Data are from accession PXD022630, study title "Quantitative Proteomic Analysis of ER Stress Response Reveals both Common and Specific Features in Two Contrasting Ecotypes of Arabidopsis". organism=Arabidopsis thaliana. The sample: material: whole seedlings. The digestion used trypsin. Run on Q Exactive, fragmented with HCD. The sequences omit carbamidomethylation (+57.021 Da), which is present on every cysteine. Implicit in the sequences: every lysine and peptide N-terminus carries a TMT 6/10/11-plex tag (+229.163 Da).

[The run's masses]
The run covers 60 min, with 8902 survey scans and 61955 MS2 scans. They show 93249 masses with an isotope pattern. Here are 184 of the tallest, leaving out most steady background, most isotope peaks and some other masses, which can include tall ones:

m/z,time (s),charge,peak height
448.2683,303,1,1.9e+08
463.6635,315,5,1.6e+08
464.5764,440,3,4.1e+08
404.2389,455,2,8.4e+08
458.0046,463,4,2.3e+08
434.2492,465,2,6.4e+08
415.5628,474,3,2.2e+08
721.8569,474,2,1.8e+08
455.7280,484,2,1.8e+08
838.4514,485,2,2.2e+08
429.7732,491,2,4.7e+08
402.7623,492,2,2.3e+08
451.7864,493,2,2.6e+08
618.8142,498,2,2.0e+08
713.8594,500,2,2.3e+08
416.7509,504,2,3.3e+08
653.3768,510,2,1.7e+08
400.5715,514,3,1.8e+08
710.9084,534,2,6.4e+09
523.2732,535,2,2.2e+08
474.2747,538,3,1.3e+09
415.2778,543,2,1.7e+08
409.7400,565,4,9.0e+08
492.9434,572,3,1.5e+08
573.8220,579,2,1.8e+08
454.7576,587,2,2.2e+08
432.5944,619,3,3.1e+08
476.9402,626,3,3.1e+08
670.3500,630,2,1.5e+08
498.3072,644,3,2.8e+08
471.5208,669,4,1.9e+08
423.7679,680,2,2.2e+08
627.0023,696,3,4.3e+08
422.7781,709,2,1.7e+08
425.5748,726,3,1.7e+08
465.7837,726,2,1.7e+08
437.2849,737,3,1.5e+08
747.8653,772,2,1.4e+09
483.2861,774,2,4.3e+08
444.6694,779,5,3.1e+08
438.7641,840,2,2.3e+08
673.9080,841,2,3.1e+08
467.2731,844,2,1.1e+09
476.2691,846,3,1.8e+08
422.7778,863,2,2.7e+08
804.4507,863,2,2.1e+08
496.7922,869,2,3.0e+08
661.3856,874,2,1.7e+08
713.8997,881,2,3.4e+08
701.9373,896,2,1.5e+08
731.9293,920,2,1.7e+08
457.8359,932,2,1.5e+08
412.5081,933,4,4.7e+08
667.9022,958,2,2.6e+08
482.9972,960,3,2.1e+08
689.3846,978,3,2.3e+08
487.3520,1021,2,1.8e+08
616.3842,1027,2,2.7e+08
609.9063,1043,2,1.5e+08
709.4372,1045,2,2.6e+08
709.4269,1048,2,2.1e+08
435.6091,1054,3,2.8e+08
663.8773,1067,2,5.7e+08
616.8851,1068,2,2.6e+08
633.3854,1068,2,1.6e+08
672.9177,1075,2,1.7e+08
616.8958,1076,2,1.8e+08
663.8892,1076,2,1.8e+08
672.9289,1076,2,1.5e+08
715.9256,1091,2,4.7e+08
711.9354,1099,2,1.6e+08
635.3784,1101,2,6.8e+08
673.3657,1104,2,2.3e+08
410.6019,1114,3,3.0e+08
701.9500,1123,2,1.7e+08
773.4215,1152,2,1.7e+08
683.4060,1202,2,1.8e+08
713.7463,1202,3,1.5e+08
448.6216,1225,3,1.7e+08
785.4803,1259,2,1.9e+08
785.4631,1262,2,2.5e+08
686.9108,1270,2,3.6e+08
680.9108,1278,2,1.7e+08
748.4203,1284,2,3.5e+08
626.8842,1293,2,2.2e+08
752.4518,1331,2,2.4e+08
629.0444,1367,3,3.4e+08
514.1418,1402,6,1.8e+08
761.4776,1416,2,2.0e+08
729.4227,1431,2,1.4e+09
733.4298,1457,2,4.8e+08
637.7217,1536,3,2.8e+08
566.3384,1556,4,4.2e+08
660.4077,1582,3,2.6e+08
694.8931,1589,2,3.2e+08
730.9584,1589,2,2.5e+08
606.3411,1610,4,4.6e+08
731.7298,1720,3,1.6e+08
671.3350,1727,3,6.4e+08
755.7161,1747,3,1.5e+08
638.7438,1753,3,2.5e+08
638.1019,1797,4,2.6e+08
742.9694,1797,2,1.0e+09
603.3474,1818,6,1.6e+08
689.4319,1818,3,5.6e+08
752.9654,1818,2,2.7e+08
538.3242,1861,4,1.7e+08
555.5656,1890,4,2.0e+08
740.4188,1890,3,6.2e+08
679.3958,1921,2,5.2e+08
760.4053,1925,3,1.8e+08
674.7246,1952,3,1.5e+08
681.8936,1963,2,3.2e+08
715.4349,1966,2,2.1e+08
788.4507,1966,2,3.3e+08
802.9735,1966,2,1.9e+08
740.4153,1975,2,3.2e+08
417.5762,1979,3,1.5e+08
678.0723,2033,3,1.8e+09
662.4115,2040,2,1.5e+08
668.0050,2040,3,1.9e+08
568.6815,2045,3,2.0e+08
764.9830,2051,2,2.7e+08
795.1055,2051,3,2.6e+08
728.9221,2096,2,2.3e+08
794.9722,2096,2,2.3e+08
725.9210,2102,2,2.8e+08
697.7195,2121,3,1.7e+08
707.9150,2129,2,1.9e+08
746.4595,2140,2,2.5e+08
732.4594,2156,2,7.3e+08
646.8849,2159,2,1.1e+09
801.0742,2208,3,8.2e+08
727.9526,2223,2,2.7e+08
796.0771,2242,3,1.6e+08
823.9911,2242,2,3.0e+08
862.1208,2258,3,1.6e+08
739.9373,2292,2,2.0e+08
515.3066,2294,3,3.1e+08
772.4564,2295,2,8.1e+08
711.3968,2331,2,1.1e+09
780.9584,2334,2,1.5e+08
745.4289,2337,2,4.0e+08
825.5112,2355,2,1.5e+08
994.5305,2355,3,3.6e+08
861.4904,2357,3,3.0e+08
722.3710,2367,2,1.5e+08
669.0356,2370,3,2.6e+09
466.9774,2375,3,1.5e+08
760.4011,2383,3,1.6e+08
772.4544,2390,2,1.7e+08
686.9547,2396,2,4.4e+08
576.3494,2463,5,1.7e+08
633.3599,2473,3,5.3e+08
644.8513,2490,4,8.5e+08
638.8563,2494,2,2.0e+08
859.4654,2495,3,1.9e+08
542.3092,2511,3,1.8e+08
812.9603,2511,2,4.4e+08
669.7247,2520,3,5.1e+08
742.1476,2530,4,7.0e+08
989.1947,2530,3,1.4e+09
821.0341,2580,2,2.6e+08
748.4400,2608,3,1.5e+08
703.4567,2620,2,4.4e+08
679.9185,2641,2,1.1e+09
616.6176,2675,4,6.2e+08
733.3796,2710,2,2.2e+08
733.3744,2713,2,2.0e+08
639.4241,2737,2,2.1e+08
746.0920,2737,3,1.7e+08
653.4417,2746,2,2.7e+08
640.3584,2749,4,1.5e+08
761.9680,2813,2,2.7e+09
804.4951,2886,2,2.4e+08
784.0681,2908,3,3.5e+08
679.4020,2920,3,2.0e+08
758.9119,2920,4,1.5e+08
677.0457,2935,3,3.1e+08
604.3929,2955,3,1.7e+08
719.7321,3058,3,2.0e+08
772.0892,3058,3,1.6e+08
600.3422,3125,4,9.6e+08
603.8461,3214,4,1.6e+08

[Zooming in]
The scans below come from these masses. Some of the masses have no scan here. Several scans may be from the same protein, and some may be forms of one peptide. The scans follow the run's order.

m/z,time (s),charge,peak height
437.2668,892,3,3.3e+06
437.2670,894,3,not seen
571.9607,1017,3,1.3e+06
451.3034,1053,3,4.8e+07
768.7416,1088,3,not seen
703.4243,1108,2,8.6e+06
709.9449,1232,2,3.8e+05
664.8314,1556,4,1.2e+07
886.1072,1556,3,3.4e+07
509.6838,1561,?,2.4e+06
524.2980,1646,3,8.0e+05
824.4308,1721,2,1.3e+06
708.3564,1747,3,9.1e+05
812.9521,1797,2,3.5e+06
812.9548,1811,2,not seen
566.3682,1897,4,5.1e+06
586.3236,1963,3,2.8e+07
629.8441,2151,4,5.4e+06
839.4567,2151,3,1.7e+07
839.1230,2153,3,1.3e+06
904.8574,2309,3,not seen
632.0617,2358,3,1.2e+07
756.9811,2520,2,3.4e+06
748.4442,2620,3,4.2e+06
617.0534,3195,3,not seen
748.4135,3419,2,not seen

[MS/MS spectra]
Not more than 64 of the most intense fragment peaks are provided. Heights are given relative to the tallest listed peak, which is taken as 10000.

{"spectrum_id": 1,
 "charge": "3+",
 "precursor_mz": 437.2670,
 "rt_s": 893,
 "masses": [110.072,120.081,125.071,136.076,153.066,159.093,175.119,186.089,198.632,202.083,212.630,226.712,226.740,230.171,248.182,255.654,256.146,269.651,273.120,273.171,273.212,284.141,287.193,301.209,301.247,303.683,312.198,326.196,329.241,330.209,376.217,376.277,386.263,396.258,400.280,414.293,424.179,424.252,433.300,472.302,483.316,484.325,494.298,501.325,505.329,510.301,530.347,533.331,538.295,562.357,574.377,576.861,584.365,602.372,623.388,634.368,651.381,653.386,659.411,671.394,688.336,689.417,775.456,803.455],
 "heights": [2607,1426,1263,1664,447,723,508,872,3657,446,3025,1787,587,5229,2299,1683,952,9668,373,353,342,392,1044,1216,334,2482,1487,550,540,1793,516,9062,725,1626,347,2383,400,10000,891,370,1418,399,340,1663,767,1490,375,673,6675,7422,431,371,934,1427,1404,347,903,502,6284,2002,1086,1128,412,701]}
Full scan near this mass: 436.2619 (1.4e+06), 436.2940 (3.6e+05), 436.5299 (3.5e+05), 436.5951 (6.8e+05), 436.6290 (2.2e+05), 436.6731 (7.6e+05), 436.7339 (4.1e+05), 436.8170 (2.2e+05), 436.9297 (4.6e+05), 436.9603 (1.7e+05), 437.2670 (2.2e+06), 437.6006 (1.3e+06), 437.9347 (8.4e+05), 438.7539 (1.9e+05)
Candidate peptides: {"GHNLPWK": 0.99}
Fragment assignments:
  424.252 b2
  269.651 b3(2+)
  376.277 y1
  562.357 y2
  538.295 b3
  659.411 y3
  230.171 intact tag
  212.630 b2(2+)
  110.072 Imm-H
  330.209 y3(2+)
  396.258 a2
  510.301 a3
  623.388 a4
  287.193 b1
  256.146 int. PW-28
  651.381 b4
  159.093 Imm-W
  326.196 b4(2+)
  284.141 int. PW
  273.171 y2-17(2+)

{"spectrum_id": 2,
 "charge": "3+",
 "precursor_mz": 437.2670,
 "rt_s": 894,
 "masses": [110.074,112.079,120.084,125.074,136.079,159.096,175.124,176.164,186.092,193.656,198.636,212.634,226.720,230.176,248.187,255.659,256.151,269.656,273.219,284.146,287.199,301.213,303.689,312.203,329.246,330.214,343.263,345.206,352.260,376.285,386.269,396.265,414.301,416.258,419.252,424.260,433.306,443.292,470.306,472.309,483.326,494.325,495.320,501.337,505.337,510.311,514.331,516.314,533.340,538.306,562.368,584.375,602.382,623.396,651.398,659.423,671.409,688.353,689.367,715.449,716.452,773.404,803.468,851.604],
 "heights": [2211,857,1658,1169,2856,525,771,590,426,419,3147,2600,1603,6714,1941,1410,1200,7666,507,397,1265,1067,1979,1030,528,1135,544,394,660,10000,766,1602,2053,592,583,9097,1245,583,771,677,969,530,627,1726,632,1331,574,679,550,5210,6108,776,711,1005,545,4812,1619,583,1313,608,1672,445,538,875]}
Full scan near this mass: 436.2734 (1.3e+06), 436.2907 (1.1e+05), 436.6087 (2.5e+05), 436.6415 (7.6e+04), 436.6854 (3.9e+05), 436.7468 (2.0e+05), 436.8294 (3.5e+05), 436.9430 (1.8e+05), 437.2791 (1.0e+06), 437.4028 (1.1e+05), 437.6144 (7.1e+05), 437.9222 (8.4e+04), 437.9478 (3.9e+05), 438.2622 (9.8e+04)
The same precursor as scan 1 and at about the same time. Shared peaks include that scan's b2, b2(2+), b3, b3(2+), y1, y2, y3 and y3(2+).
Candidate peptides: {"GHNLPWK": 0.99}
Fragment assignments:
  376.285 y1
  424.260 b2
  269.656 b3(2+)
  230.176 intact tag
  562.368 y2
  538.306 b3
  659.423 y3
  212.634 b2(2+)
  110.074 Imm-H
  396.265 a2
  510.311 a3
  287.199 b1
  256.151 int. PW-28
  330.214 y3(2+)
  623.396 a4
  651.398 b4
  159.096 Imm-W
  284.146 int. PW

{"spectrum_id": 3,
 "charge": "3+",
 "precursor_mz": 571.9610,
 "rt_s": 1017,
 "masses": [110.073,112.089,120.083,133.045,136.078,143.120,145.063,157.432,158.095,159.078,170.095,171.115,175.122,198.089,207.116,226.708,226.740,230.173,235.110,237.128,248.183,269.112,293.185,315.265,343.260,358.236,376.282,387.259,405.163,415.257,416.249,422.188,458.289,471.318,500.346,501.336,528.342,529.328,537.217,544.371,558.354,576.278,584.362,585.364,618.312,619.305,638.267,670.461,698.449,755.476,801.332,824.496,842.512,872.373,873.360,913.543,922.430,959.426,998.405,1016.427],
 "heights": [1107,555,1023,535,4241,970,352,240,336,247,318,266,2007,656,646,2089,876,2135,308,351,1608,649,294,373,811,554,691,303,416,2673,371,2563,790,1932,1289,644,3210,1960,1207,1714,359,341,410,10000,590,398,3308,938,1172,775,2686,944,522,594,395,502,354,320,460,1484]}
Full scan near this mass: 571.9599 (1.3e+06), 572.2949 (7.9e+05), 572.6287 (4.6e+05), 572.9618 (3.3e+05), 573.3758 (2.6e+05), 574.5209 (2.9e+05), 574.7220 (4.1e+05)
Candidate peptides: {"GAGIGIGSAYTDCSR": 0.99}
Fragment assignments:
  585.364 b5
  136.078 Imm-Y
  638.267 y5
  528.342 b4
  801.332 y6
  415.257 b3
  422.188 y3
  230.173 intact tag
  175.122 y1
  1016.427 y9
  500.346 a4
  537.217 y4
  698.449 b6
  143.120 int. GI-28
  824.496 b8-18
  670.461 a6
  755.476 b7
  269.112 y4(2+)
  207.116 int. AY-28
  872.373 y7
  112.089 Imm-R-17
  358.236 b2
  133.045 Imm-C(cam)
  842.512 b8
  913.543 b9
  998.405 y9-18
  405.163 y3-17
  145.063 int. GS
  158.095 y1-17
  235.110 int. AY
  387.259 a3
  171.115 int. GI
  159.078 int. SA

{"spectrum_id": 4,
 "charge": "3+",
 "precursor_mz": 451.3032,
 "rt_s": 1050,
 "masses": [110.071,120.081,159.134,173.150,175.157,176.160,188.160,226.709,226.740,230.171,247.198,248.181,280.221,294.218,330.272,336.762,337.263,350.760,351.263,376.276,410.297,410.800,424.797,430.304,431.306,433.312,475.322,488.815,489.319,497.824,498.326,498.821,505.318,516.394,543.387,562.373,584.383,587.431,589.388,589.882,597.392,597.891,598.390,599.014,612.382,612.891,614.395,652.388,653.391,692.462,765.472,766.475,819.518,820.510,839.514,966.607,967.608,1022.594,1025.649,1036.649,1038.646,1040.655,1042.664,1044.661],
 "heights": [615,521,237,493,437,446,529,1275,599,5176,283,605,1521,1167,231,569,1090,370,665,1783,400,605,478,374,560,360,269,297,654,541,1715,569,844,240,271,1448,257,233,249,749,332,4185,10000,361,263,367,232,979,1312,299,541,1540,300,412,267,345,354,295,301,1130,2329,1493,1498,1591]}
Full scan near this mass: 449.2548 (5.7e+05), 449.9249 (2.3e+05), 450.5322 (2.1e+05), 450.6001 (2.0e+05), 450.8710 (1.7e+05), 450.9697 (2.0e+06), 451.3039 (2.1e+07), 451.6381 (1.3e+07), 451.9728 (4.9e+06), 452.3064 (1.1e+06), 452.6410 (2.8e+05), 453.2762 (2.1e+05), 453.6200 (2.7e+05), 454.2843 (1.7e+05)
Candidate peptides: not identified

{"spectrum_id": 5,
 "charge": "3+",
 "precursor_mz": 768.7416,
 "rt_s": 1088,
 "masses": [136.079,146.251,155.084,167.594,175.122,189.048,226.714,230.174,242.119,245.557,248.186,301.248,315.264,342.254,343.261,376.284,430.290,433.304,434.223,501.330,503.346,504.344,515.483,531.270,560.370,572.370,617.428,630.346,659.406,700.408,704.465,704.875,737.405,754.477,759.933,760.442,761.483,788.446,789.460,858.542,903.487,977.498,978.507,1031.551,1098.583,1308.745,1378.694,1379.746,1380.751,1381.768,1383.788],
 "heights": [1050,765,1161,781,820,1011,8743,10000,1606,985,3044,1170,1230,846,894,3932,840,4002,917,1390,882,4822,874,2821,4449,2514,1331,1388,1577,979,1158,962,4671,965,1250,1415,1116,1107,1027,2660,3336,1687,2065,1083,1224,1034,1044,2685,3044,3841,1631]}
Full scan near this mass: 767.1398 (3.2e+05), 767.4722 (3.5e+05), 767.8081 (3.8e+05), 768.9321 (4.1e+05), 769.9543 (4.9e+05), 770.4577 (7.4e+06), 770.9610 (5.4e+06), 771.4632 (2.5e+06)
Candidate peptides: {"SLAASEDQEN[+0.9840]GNPGSLAGK": 0.75, "SLAASEDQENGN[+0.9840]PGSLAGK": 0.10}
Fragment assignments under the best match:
  230.174 intact tag
  504.344 y3
  433.304 y2
  376.284 y1
  903.487 b7
  858.542 y7
  572.370 b4
  242.119 int. PGS
  659.406 b5
  501.330 b3
  617.428 y4
  704.465 y5
  761.483 y6
  788.446 b6
  1031.551 b8
  789.460 b6 M+1
  430.290 b2

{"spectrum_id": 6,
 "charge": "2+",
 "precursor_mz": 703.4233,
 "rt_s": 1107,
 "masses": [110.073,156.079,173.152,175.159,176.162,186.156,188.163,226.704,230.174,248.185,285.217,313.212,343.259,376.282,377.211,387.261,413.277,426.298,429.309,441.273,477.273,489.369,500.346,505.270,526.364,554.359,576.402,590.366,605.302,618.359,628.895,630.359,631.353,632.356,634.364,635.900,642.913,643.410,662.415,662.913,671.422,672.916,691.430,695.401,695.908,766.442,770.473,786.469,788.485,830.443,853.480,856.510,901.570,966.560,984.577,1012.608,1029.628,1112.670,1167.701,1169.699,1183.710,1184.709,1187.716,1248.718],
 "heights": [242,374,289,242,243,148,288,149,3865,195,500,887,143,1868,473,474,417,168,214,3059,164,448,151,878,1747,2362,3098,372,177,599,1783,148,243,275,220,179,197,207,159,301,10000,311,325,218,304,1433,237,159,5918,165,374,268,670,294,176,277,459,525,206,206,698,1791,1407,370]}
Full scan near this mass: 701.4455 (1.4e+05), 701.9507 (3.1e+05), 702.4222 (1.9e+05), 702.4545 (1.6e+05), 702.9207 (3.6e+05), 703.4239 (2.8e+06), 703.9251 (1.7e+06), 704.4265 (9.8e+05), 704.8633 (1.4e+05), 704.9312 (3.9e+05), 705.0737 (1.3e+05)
Candidate peptides: {"M[+15.9949]QIPDSLK": 0.99}
Fragment assignments:
  671.422 precursor-64(2+)
  788.485 y5
  230.174 intact tag
  576.402 y3
  441.273 b2-64
  554.359 b3-64
  376.282 y1
  766.442 b5-64
  505.270 b2
  901.570 y6
  618.359 b3
  377.211 b1
  1029.628 y7
  489.369 y2
  853.480 b6-64
  590.366 a3
  691.430 y4
  966.560 b7-64
  1012.608 y7-17
  770.473 y5-18
  830.443 b5
  477.273 a2

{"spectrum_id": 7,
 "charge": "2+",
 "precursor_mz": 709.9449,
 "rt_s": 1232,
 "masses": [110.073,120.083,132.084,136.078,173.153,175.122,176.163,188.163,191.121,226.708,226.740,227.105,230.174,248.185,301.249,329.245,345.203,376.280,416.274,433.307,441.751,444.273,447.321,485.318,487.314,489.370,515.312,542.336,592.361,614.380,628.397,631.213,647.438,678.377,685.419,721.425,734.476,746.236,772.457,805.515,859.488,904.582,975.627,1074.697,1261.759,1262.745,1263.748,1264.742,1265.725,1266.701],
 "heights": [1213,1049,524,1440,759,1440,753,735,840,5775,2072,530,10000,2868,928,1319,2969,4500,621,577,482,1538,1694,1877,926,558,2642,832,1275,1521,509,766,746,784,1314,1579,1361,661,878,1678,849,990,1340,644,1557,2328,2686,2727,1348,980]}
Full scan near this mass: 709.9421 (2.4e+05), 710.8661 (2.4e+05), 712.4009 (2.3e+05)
Candidate peptides: {"DVAVASSIAK": 0.99}
Fragment assignments:
  230.174 intact tag
  376.280 y1
  345.203 b1
  515.312 b3
  447.321 y2
  805.515 y6
  444.273 b2
  614.380 b4
  734.476 y5
  975.627 y8
  685.419 b5
  904.582 y7
  487.314 a3
  772.457 b6
  859.488 b7
  647.438 y4
  1074.697 y9
  416.274 a2

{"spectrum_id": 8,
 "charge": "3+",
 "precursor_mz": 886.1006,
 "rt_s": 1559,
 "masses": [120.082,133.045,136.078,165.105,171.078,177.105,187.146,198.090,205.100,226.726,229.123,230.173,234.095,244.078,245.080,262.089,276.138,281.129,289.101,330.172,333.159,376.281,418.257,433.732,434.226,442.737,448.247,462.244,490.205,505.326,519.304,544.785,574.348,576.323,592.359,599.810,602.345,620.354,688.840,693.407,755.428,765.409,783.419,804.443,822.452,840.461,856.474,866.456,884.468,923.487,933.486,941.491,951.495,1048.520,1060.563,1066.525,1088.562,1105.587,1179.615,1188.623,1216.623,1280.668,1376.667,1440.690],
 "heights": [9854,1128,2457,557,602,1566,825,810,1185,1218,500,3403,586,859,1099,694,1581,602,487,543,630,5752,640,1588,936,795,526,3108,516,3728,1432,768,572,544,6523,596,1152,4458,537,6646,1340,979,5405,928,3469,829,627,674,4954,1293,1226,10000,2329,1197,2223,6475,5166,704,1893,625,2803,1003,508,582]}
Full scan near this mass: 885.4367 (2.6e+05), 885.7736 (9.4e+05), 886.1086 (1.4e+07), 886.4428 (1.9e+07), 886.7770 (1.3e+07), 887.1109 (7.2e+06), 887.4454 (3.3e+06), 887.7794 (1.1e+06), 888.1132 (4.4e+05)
Candidate peptides: {"STTTYTGFQCTIDEETSEK": 0.99}
Fragment assignments:
  941.491 b7
  120.082 Imm-F
  693.407 y4
  592.359 y3
  1066.525 y7
  376.281 y1
  783.419 b5
  1088.562 b8
  884.468 b6
  620.354 b4
  505.326 y2
  822.452 y5
  230.173 intact tag
  1216.623 b9
  136.078 Imm-Y
  951.495 y6
  1060.563 a8
  1179.615 y8
  276.138 int. FQ
  177.105 int. GF-28
  519.304 b3
  755.428 a5
  923.487 b7-18
  933.486 y6-18
  1048.520 y7-18
  205.100 int. GF
  602.345 b4-18
  133.045 Imm-C(cam)
  245.080 int. DE
  1280.668 y9
  765.409 b5-18
  804.443 y5-18
  244.078 int. CT-18
  262.089 int. CT
  866.456 b6-18
  418.257 b2
  333.159 int. GFQ
  856.474 a6
  1188.623 a9
  234.095 int. CT-28
  1440.690 y10
  574.348 y3-18
  330.172 int. TID
  490.205 int. CTID
  1376.667 b10
  229.123 int. ID
  289.101 int. QC

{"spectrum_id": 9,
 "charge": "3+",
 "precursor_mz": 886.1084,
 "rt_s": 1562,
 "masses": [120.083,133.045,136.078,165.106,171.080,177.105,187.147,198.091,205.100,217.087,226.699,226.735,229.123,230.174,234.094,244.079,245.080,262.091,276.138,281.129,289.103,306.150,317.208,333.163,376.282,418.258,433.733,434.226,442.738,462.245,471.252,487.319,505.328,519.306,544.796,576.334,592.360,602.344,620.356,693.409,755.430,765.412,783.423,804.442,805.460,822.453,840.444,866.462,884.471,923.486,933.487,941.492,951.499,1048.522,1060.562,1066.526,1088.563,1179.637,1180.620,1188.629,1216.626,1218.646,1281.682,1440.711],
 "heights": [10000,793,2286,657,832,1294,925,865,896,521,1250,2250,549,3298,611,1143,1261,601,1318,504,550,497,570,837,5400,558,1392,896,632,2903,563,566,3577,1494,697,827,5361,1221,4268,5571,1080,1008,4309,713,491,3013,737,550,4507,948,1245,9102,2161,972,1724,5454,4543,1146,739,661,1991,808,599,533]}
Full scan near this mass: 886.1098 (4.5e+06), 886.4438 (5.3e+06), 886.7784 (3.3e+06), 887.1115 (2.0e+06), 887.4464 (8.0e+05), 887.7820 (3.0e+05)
The same precursor as scan 8 and at about the same time. Shared peaks include that scan's b9, y1, y2, y3, y4, y5, y6 and y7.
Candidate peptides: {"STTTYTGFQCTIDEETSEK": 0.99}
Fragment assignments:
  120.083 Imm-F
  941.492 b7
  693.409 y4
  1066.526 y7
  376.282 y1
  592.360 y3
  1088.563 b8
  884.471 b6
  783.423 b5
  620.356 b4
  505.328 y2
  230.174 intact tag
  822.453 y5
  136.078 Imm-Y
  951.499 y6
  1216.626 b9
  1060.562 a8
  519.306 b3
  276.138 int. FQ
  177.105 int. GF-28
  245.080 int. DE
  933.487 y6-18
  602.344 b4-18
  244.079 int. CT-18
  755.430 a5
  765.412 b5-18
  1048.522 y7-18
  923.486 b7-18
  205.100 int. GF
  333.163 int. GFQ
  133.045 Imm-C(cam)
  804.442 y5-18
  1188.629 a9
  234.094 int. CT-28
  262.091 int. CT
  317.208 b1
  487.319 y2-18
  418.258 b2
  866.462 b6-18
  289.103 int. QC
  229.123 int. ID
  217.087 int. SE
  306.150 int. TGF

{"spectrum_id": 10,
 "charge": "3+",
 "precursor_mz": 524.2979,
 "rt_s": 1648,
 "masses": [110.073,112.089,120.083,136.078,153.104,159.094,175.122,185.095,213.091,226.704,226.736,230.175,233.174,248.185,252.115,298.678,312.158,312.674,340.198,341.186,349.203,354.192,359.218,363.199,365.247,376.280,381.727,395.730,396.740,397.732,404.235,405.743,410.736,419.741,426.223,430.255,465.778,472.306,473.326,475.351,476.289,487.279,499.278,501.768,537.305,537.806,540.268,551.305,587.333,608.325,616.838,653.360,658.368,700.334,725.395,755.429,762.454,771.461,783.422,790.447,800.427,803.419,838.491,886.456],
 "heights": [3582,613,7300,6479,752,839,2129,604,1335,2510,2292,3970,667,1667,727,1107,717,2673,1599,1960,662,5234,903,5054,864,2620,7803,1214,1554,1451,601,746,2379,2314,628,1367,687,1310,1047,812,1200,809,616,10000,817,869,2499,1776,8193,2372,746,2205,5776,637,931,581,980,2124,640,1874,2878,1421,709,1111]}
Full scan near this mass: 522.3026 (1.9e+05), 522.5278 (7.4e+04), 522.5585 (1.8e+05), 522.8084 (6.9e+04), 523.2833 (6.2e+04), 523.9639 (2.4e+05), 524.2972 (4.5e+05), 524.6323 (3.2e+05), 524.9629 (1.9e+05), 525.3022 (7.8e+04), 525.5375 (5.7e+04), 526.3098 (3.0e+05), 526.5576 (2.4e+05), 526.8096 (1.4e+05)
Candidate peptides: {"ELDAIFLNHNR": 0.98}
Fragment assignments:
  587.333 b3
  120.083 Imm-F
  658.368 b4
  230.175 intact tag
  110.073 Imm-H
  800.427 y6
  540.268 y4
  653.360 y5
  175.122 y1
  771.461 b5
  472.306 b2
  359.218 b1
  783.422 y6-17
  426.223 y3
  112.089 Imm-R-17

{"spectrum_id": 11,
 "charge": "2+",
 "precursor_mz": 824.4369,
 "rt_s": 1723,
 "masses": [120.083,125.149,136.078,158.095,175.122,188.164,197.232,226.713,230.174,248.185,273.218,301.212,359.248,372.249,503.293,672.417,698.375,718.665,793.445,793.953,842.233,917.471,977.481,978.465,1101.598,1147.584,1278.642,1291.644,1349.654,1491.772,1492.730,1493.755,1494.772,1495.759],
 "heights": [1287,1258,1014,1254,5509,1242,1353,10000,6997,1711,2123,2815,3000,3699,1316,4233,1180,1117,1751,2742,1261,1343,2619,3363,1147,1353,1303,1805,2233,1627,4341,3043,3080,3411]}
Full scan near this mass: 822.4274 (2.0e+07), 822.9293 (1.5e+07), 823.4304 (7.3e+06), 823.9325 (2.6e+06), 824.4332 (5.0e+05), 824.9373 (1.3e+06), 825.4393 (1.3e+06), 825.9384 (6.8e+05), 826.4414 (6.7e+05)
Candidate peptides: no reliable match

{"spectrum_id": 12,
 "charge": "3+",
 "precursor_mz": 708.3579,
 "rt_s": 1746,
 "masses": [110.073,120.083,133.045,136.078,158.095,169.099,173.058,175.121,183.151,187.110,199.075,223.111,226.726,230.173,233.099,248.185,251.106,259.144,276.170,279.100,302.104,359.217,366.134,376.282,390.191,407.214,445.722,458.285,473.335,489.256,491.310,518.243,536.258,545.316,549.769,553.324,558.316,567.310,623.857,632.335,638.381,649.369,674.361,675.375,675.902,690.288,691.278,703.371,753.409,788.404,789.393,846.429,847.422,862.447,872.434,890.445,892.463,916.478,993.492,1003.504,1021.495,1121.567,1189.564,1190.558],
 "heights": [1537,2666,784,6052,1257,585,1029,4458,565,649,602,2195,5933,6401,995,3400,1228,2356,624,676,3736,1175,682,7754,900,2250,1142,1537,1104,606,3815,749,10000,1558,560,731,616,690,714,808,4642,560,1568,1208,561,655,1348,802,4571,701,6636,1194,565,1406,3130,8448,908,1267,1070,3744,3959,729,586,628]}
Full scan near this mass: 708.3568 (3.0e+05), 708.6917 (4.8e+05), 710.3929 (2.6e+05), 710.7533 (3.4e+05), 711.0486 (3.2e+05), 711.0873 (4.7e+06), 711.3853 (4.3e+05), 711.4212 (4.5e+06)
Candidate peptides: {"EVSEDTMVSYDFDK": 0.99}
Fragment assignments:
  890.445 b6
  376.282 y1
  789.393 b5
  230.173 intact tag
  136.078 Imm-Y
  638.381 y3
  753.409 y4
  1021.495 b7
  491.310 y2
  1003.504 y6
  872.434 b6-18
  120.083 Imm-F
  223.111 int. SY-28
  674.361 b4
  545.316 b3
  458.285 b2
  862.447 a6
  916.478 y5
  251.106 int. SY
  675.375 b4 M+1
  359.217 b1
  993.492 a7
  233.099 int. TM
  366.134 int. SYD
  279.100 int. YD
  187.110 int. VS
  1190.558 b9-18 M+1
  1189.564 b9-18
  169.099 int. VS-18

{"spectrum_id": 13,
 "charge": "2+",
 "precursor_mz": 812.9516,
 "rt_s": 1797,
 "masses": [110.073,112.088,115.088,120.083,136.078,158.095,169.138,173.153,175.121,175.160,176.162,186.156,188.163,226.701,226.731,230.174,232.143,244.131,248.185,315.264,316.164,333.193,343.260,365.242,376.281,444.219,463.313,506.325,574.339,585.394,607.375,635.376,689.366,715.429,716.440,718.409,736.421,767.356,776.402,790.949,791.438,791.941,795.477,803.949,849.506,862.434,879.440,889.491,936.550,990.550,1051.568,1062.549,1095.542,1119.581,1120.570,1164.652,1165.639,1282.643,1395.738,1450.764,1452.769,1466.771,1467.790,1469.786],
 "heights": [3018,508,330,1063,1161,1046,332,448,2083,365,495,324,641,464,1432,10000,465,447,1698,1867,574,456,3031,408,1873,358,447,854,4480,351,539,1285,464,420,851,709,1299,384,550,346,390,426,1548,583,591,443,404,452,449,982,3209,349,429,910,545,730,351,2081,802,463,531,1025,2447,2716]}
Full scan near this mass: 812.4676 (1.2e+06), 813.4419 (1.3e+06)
Candidate peptides: {"LYETLSDIQTGR": 0.99}
Fragment assignments:
  230.174 intact tag
  574.339 y5
  1051.568 b7
  343.260 b1
  175.121 y1
  1282.643 y11
  315.264 a1
  736.421 b4
  635.376 b3
  136.078 Imm-Y
  158.095 y1-17
  1119.581 y10
  506.325 b2
  1164.652 b8
  718.409 b4-18
  849.506 b5
  803.949 precursor-18(2+)
  316.164 y3-17
  776.402 y7
  1120.570 y10 M+1
  607.375 a3
  112.088 Imm-R-17
  232.143 y2
  689.366 y6
  333.193 y3
  889.491 y8
  444.219 int. SDIQ
  1165.639 b8 M+1

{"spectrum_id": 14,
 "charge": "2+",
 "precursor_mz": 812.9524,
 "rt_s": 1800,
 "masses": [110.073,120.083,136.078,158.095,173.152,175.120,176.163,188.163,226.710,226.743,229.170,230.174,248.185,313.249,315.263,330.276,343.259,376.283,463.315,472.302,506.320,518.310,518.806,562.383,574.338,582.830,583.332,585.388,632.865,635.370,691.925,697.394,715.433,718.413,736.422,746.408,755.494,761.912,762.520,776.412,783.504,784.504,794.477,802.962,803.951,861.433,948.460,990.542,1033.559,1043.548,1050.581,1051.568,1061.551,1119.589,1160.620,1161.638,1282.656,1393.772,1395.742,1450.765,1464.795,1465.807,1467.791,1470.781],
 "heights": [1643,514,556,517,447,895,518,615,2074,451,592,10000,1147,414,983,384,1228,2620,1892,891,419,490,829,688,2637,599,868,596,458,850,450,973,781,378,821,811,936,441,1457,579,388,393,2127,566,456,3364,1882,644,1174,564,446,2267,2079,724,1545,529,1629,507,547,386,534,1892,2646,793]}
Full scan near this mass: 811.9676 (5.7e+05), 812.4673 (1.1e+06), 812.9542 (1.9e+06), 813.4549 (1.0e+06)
Same precursor as scan 13 and at about the same time. The peaks in common include scan 13's b3, b4, b7, y1, y5, y7, y10 and y11.
Candidate peptides: {"LYETLSDIQTGR": 0.99}
Fragment assignments:
  230.174 intact tag
  574.338 y5
  1051.568 b7
  1282.656 y11
  343.259 b1
  1033.559 b7-18
  315.263 a1
  175.120 y1
  635.370 b3
  736.422 b4
  1119.589 y10
  990.542 y9
  776.412 y7
  136.078 Imm-Y
  158.095 y1-17
  1393.772 b10
  803.951 precursor-18(2+)
  506.320 b2
  1450.765 b11
  718.413 b4-18

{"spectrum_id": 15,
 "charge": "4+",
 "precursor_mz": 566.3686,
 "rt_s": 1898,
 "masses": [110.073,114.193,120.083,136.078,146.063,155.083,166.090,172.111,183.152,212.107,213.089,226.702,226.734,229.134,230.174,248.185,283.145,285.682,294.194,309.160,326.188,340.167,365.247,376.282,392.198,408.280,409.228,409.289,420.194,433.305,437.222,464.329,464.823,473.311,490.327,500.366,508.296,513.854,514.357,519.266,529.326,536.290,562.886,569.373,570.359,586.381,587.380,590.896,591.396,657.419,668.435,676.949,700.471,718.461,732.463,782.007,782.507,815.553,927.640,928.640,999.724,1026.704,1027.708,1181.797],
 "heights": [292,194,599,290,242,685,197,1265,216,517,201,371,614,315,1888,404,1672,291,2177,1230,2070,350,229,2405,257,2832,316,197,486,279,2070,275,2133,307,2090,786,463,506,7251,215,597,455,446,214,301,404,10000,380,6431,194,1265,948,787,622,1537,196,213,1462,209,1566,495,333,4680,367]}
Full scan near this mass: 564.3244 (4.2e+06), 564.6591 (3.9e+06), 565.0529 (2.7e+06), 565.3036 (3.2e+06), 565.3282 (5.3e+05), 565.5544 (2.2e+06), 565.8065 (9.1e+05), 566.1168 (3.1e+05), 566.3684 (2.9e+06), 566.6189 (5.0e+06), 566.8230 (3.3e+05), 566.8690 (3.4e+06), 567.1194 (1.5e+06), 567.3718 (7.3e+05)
Candidate peptides: {"KIDIVPGPGQVIPNK": 0.99}
Fragment assignments:
  587.380 y3
  514.357 b5(2+)
  591.396 b7(2+)
  1027.708 b5
  408.280 b3(2+)
  376.282 y1
  294.194 y3(2+)
  464.823 b4(2+)
  490.327 y2
  437.222 int. PGPGQ
  230.174 intact tag
  283.145 int. PGQ
  928.640 b4
  732.463 b10(2+)
  815.553 b3
  668.435 b9(2+)
  309.160 int. PGPG
  700.471 y4
  155.083 int. PG
  212.107 int. PN
  999.724 a5
  536.290 int. PGPGQV
  562.886 b6(2+)
  340.167 int. GPGQ
  570.359 y3-17
  285.682 y3-17(2+)
  569.373 y3-18
  782.507 y5-17
  782.007 b11(2+)

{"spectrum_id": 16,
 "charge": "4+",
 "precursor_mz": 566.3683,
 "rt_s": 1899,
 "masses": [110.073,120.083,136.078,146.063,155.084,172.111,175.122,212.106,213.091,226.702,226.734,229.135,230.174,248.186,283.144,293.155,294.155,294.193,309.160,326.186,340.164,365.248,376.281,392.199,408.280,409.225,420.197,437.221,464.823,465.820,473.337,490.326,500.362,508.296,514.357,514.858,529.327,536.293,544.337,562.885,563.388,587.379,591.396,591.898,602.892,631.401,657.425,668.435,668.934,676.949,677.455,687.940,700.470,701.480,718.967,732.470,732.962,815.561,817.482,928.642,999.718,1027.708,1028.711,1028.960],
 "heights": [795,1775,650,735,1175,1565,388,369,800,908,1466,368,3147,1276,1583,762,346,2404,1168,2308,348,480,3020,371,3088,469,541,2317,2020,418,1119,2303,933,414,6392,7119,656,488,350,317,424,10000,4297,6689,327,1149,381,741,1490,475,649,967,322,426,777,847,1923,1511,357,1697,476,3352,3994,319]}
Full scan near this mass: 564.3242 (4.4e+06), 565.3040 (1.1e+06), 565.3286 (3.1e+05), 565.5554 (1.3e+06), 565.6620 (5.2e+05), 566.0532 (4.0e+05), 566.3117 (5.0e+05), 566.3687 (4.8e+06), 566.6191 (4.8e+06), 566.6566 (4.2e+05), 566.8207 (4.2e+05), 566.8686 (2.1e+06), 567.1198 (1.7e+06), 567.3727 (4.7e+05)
Same precursor as scan 15 and at about the same time. Recurring here: that scan's b7(2+), b9(2+), b10(2+), y1, y2, y3, y3(2+) and y4.
Candidate peptides: {"KIDIVPGPGQVIPNK": 0.99}
Fragment assignments:
  587.379 y3
  514.858 b5(2+) M+1
  514.357 b5(2+)
  591.396 b7(2+)
  1028.711 b5 M+1
  1027.708 b5
  230.174 intact tag
  408.280 b3(2+)
  376.281 y1
  294.193 y3(2+)
  437.221 int. PGPGQ
  490.326 y2
  464.823 b4(2+)
  928.642 b4
  283.144 int. PGQ
  155.084 int. PG
  309.160 int. PGPG
  732.470 b10(2+)
  668.435 b9(2+)
  536.293 int. PGPGQV
  999.718 a5
  563.388 b6(2+) M+1
  212.106 int. PN
  340.164 int. GPGQ
  700.470 y4
  562.885 b6(2+)

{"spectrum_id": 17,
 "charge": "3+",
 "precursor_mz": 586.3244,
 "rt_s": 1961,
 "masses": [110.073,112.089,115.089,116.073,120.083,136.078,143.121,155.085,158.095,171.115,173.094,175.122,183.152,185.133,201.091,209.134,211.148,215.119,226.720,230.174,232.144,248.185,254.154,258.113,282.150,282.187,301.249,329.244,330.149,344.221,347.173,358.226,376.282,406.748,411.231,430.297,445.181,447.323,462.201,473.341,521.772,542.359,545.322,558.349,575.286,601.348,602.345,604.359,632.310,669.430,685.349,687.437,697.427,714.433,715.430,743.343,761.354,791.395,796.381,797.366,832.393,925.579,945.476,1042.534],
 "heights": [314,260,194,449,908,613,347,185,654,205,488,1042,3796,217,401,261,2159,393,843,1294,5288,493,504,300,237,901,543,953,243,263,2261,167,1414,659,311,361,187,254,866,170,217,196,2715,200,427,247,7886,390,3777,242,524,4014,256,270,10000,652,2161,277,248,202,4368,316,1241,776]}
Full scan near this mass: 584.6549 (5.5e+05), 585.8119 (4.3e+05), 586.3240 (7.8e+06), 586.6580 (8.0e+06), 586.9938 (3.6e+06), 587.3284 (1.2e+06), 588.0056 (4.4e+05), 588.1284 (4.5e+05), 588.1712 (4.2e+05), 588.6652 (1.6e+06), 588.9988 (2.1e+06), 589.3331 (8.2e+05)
Candidate peptides: {"VTDGLPLAEGLDDGR": 0.99}
Fragment assignments:
  715.430 b5
  602.345 b4
  232.144 y2
  832.393 y8
  687.437 a5
  183.152 int. LP-28
  632.310 y6
  545.322 b3
  347.173 y3
  761.354 y7
  211.148 int. LP
  230.174 intact tag
  945.476 y9
  175.122 y1
  329.244 b1
  282.187 int. PLA
  462.201 y4
  1042.534 y10
  158.095 y1-17
  743.343 y7-18
  301.249 a1
  173.094 int. AE-28
  575.286 y5
  201.091 int. AE
  215.119 y2-17
  430.297 b2
  143.121 int. GL-28
  925.579 b7
  411.231 int. PLAE
  258.113 int. AEG
  112.089 Imm-R-17
  330.149 y3-17
  521.772 y10(2+)
  185.133 int. LA
  171.115 int. GL

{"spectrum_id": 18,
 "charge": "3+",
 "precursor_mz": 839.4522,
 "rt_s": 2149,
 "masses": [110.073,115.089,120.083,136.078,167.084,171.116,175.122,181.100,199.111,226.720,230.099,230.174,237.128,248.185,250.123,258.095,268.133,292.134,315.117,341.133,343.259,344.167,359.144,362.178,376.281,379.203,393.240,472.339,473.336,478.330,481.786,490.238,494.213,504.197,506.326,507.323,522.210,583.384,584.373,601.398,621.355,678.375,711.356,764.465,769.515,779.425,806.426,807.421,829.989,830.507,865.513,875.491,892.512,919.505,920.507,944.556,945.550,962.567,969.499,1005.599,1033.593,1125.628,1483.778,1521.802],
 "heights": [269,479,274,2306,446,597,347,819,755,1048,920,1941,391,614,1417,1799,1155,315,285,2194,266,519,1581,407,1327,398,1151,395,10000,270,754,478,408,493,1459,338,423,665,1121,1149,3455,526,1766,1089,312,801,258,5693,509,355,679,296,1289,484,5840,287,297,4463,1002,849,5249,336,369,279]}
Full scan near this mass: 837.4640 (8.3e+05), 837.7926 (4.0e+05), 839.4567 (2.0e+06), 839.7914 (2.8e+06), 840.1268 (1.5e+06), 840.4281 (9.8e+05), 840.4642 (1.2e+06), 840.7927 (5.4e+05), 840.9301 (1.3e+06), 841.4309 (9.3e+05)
Candidate peptides: {"YIN[+0.9840]GEIIPCTYPTYQPK": 0.99}
Fragment assignments:
  473.336 y2
  920.507 b6
  807.421 b5
  1033.593 b7
  962.567 y6
  621.355 b3
  136.078 Imm-Y
  341.133 int. PCT-18
  230.174 intact tag
  258.095 int. PC
  359.144 int. PCT
  506.326 b2
  376.281 y1
  892.512 a6
  393.240 b1
  601.398 y3
  584.373 y3-17
  764.465 y4
  230.099 int. PC-28
  1005.599 a7
  181.100 int. PT-18
  779.425 a5
  199.111 int. PT
  481.786 y6(2+)
  865.513 y5
  583.384 y3-18
  171.116 int. PT-28
  678.375 b4
  344.167 int. TYP-18
  490.238 int. PTYQ
  522.210 int. PCTY
  362.178 int. TYP
  1483.778 y10
  507.323 b2 M+1
  1125.628 y7
  292.134 int. YQ
  945.550 y6-18 M+1
  944.556 y6-18
  478.330 a2

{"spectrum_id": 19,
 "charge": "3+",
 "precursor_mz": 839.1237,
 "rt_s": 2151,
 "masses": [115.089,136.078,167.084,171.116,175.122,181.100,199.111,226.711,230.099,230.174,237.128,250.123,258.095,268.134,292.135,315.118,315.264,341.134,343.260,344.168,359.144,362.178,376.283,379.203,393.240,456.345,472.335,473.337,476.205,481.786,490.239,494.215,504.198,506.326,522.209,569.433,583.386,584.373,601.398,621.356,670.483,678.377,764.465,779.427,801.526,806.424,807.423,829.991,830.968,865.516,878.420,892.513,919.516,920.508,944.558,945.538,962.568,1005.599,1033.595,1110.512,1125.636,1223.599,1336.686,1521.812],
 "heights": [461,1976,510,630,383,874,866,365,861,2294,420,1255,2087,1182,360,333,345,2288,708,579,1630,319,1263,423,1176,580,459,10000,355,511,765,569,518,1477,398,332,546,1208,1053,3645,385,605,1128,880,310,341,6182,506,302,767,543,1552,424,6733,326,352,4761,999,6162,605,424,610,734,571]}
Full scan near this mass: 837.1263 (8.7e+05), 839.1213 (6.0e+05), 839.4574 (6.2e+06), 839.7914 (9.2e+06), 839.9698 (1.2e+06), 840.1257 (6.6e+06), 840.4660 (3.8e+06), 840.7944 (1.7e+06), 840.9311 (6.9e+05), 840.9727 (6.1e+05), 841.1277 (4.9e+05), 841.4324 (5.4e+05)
Relative to scan 18, the neutral mass is about 0.99 Da lighter. The peaks in common include that scan's y1, y2, y3, y4, y5, y6, y6(2+) and y7.
Candidate peptides: {"YINGEIIPCTYPTYQPK": 0.99}
Fragment assignments:
  473.337 y2
  962.568 y6
  230.174 intact tag
  341.134 int. PCT-18
  136.078 Imm-Y
  359.144 int. PCT
  506.326 b2
  376.283 y1
  584.373 y3-17
  393.240 b1
  764.465 y4
  601.398 y3
  865.516 y5
  490.239 int. PTYQ
  344.168 int. TYP-18
  583.386 y3-18
  481.786 y6(2+)
  1125.636 y7
  522.209 int. PCTY
  945.538 y6-17
  944.558 y6-18
  362.178 int. TYP

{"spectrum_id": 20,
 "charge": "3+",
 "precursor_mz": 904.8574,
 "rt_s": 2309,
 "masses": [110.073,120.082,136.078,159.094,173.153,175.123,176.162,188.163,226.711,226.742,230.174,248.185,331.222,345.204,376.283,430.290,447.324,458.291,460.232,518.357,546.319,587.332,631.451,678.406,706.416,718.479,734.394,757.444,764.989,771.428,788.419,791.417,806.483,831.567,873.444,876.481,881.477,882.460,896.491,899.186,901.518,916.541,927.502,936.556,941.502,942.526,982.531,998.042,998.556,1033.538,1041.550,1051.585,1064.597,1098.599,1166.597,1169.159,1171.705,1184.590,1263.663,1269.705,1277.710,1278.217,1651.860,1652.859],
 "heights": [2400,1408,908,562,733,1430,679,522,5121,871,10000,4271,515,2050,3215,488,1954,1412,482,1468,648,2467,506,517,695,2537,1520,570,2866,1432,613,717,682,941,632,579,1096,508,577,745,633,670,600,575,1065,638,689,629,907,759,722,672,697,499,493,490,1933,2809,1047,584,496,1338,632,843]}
Candidate peptides: {"DLEFFTSDKPNEISLAAK": 0.99}
Fragment assignments:
  230.174 intact tag
  376.283 y1
  764.989 y10(2+)
  1184.590 b8
  718.479 y5
  587.332 b3
  345.204 b1
  447.324 y2
  1171.705 y9
  734.394 b4
  518.357 y3
  771.428 b9(2+)
  458.291 b2
  120.082 Imm-F
  881.477 b5
  941.502 b12(2+)
  831.567 y6
  998.556 b13(2+) M+1
  899.186 precursor-17(3+)
  1041.550 b14(2+)
  706.416 a4
  982.531 b6
  916.541 y13(2+)
  998.042 b13(2+)
  631.451 y4
  1166.597 b8-18
  1169.159 b17(2+)
  430.290 a2

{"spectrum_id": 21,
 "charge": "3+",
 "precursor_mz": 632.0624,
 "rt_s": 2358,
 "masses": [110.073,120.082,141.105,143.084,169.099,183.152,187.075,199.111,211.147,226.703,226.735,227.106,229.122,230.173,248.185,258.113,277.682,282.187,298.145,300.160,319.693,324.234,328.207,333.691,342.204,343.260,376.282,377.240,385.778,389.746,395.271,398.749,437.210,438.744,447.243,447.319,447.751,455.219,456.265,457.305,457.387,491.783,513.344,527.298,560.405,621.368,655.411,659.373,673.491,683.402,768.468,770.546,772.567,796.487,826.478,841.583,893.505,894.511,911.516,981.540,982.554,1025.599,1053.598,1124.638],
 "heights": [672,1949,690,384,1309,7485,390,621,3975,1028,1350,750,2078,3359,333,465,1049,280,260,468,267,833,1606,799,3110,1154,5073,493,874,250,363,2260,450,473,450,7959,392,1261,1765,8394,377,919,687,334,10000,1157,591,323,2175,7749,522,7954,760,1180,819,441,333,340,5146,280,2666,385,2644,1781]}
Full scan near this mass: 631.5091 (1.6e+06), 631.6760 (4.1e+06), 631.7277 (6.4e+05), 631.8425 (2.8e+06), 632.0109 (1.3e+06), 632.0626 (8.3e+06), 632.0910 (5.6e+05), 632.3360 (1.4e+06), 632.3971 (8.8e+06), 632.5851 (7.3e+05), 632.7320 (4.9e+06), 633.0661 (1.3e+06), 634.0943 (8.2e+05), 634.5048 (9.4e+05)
Candidate peptides: {"LNPELDAAAPILAK": 0.99}
Fragment assignments:
  560.405 y3
  457.305 b2
  447.319 y2
  770.546 y5
  683.402 b4
  183.152 int. PI-28
  911.516 b6
  376.282 y1
  211.147 int. PI
  230.173 intact tag
  982.554 b7
  1053.598 b8
  673.491 y4
  229.122 int. LD
  1124.638 b9
  169.099 int. AP
  455.219 int. PELD
  796.487 b5
  343.260 b1
  385.778 y5(2+)
  324.234 int. PIL
  227.106 int. PE
  141.105 int. AP-28
  199.111 int. PE-28
  655.411 a4
  300.160 int. LDA
  258.113 int. DAA
  841.583 y6
  187.075 int. DA
  1025.599 a8
  143.084 int. AA
  395.271 int. APIL
  894.511 b6-18 M+1
  893.505 b6-18
  282.187 int. API

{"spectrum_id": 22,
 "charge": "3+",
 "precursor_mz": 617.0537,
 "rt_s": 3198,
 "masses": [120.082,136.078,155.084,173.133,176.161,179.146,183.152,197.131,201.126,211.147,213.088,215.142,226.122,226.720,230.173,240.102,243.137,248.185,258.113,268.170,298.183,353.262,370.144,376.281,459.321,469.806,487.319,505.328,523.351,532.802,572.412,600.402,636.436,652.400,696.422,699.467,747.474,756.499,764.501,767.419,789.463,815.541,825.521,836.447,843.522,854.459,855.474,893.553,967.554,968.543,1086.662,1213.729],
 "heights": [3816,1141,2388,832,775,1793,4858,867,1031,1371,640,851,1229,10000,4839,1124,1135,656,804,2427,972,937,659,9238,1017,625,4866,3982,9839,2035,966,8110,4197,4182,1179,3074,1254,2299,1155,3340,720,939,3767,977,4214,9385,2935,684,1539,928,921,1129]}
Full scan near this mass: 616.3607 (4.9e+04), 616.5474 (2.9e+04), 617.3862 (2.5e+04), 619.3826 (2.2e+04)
Candidate peptides: {"GSLIVGSLEQIFK": 0.99}
Fragment assignments:
  523.351 y2
  376.281 y1
  600.402 b4
  487.319 b3
  230.173 intact tag
  843.522 b7
  636.436 y3
  120.082 Imm-F
  825.521 b7-18
  699.467 b5
  756.499 b6
  747.474 y4-17
  764.501 y4
  243.137 int. LE
  1213.729 b10
  240.102 int. EQ-18
  201.126 int. SL
  459.321 a3
  572.412 a4
  815.541 a7
  215.142 int. LE-28
  173.133 int. SL-28
  258.113 int. EQ
  893.553 y5

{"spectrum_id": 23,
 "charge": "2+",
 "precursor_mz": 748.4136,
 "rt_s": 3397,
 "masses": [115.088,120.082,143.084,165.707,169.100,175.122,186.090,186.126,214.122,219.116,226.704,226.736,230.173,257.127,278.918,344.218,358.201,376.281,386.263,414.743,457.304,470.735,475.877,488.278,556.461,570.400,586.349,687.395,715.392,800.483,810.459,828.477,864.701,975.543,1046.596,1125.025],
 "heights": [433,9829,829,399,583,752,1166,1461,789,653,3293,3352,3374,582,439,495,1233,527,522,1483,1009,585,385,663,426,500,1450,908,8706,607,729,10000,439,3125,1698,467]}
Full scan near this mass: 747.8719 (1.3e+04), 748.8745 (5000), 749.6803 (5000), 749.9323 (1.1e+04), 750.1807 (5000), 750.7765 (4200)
Candidate peptides: {"NIEELFAANVF": 0.99}
Fragment assignments:
  828.477 b5
  120.082 Imm-F
  715.392 b4
  230.173 intact tag
  975.543 b6
  1046.596 b7
  186.126 int. NV-28
  586.349 b3
  186.090 int. AN
  457.304 b2
  687.395 a4
  143.084 int. AA
  214.122 int. NV
  810.459 b5-18
  219.116 int. FA
  800.483 a5
  257.127 int. AAN
  344.218 b1
  115.088 int. AA-28

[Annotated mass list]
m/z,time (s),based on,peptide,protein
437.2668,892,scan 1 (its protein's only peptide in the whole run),GHNLPWK,IDD5 (or a close relative) (rests on one peptide)
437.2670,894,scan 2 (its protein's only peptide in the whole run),GHNLPWK,IDD5 (or a close relative) (rests on one peptide)
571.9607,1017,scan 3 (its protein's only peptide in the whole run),GAGIGIGSAYTDCSR,MIC10 (rests on one peptide)
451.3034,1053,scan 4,unassigned,-
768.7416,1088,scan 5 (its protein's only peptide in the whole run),SLAASEDQEN[+0.9840]GNPGSLAGK (uncertain),RABA4A (rests on one peptide)
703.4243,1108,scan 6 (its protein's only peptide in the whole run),M[+15.9949]QIPDSLK,RPL6 (rests on one peptide)
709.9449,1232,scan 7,DVAVASSIAK,NDT1
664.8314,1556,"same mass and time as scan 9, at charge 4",STTTYTGFQCTIDEETSEK,MORF9
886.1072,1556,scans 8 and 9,STTTYTGFQCTIDEETSEK,MORF9
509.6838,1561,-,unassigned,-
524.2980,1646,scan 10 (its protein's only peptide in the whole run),ELDAIFLNHNR,LRX1 (or a close relative) (rests on one peptide)
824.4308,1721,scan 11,unassigned,-
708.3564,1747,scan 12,EVSEDTMVSYDFDK,PDIL5-2
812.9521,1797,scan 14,LYETLSDIQTGR,BCAT4
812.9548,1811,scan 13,LYETLSDIQTGR,BCAT4
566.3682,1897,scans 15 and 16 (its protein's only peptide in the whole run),KIDIVPGPGQVIPNK,RABA4A (rests on one peptide)
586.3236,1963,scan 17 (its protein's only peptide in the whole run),VTDGLPLAEGLDDGR,SEC221 (rests on one peptide)
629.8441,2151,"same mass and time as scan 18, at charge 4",YIN[+0.9840]GEIIPCTYPTYQPK,MORF9
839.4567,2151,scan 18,YIN[+0.9840]GEIIPCTYPTYQPK,MORF9
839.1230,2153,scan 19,YINGEIIPCTYPTYQPK,MORF9
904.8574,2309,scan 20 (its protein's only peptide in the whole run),DLEFFTSDKPNEISLAAK,"von Willebrand factor, type A (A0A178ULZ8) (rests on one peptide)"
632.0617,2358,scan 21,LNPELDAAAPILAK,PDIL5-2
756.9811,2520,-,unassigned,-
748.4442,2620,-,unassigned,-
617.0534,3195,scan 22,GSLIVGSLEQIFK,NDT1
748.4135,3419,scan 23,NIEELFAANVF,BCAT4

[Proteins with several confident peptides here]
- Scans 5, 15 and 16: 2 peptides of Ras-related protein RABA4a (RABA4A, Q9FJN8). These scans cover residues 186-219 of its 226 residues.
- Scans 7 and 22: 2 peptides of Nicotinamide adenine dinucleotide transporter 1, chloroplastic (NDT1, O22261). These scans cover residues 56-68 and 215-224 of its 312 residues.
- Scans 8, 9, 18 and 19: 2 peptides of Multiple organellar RNA editing factor 9, chloroplastic (MORF9, Q9LPZ1). These scans cover residues 133-151 and 179-195 of its 232 residues.
- Scans 12 and 21: 2 peptides of Protein disulfide-isomerase 5-2 (PDIL5-2, Q94F09). These scans cover residues 67-80 and 193-206 of its 440 residues.
- Scans 13, 14 and 23: 2 peptides of Methionine aminotransferase BCAT4 (BCAT4, Q9LE06). These scans cover residues 231-241 and 328-339 of its 354 residues.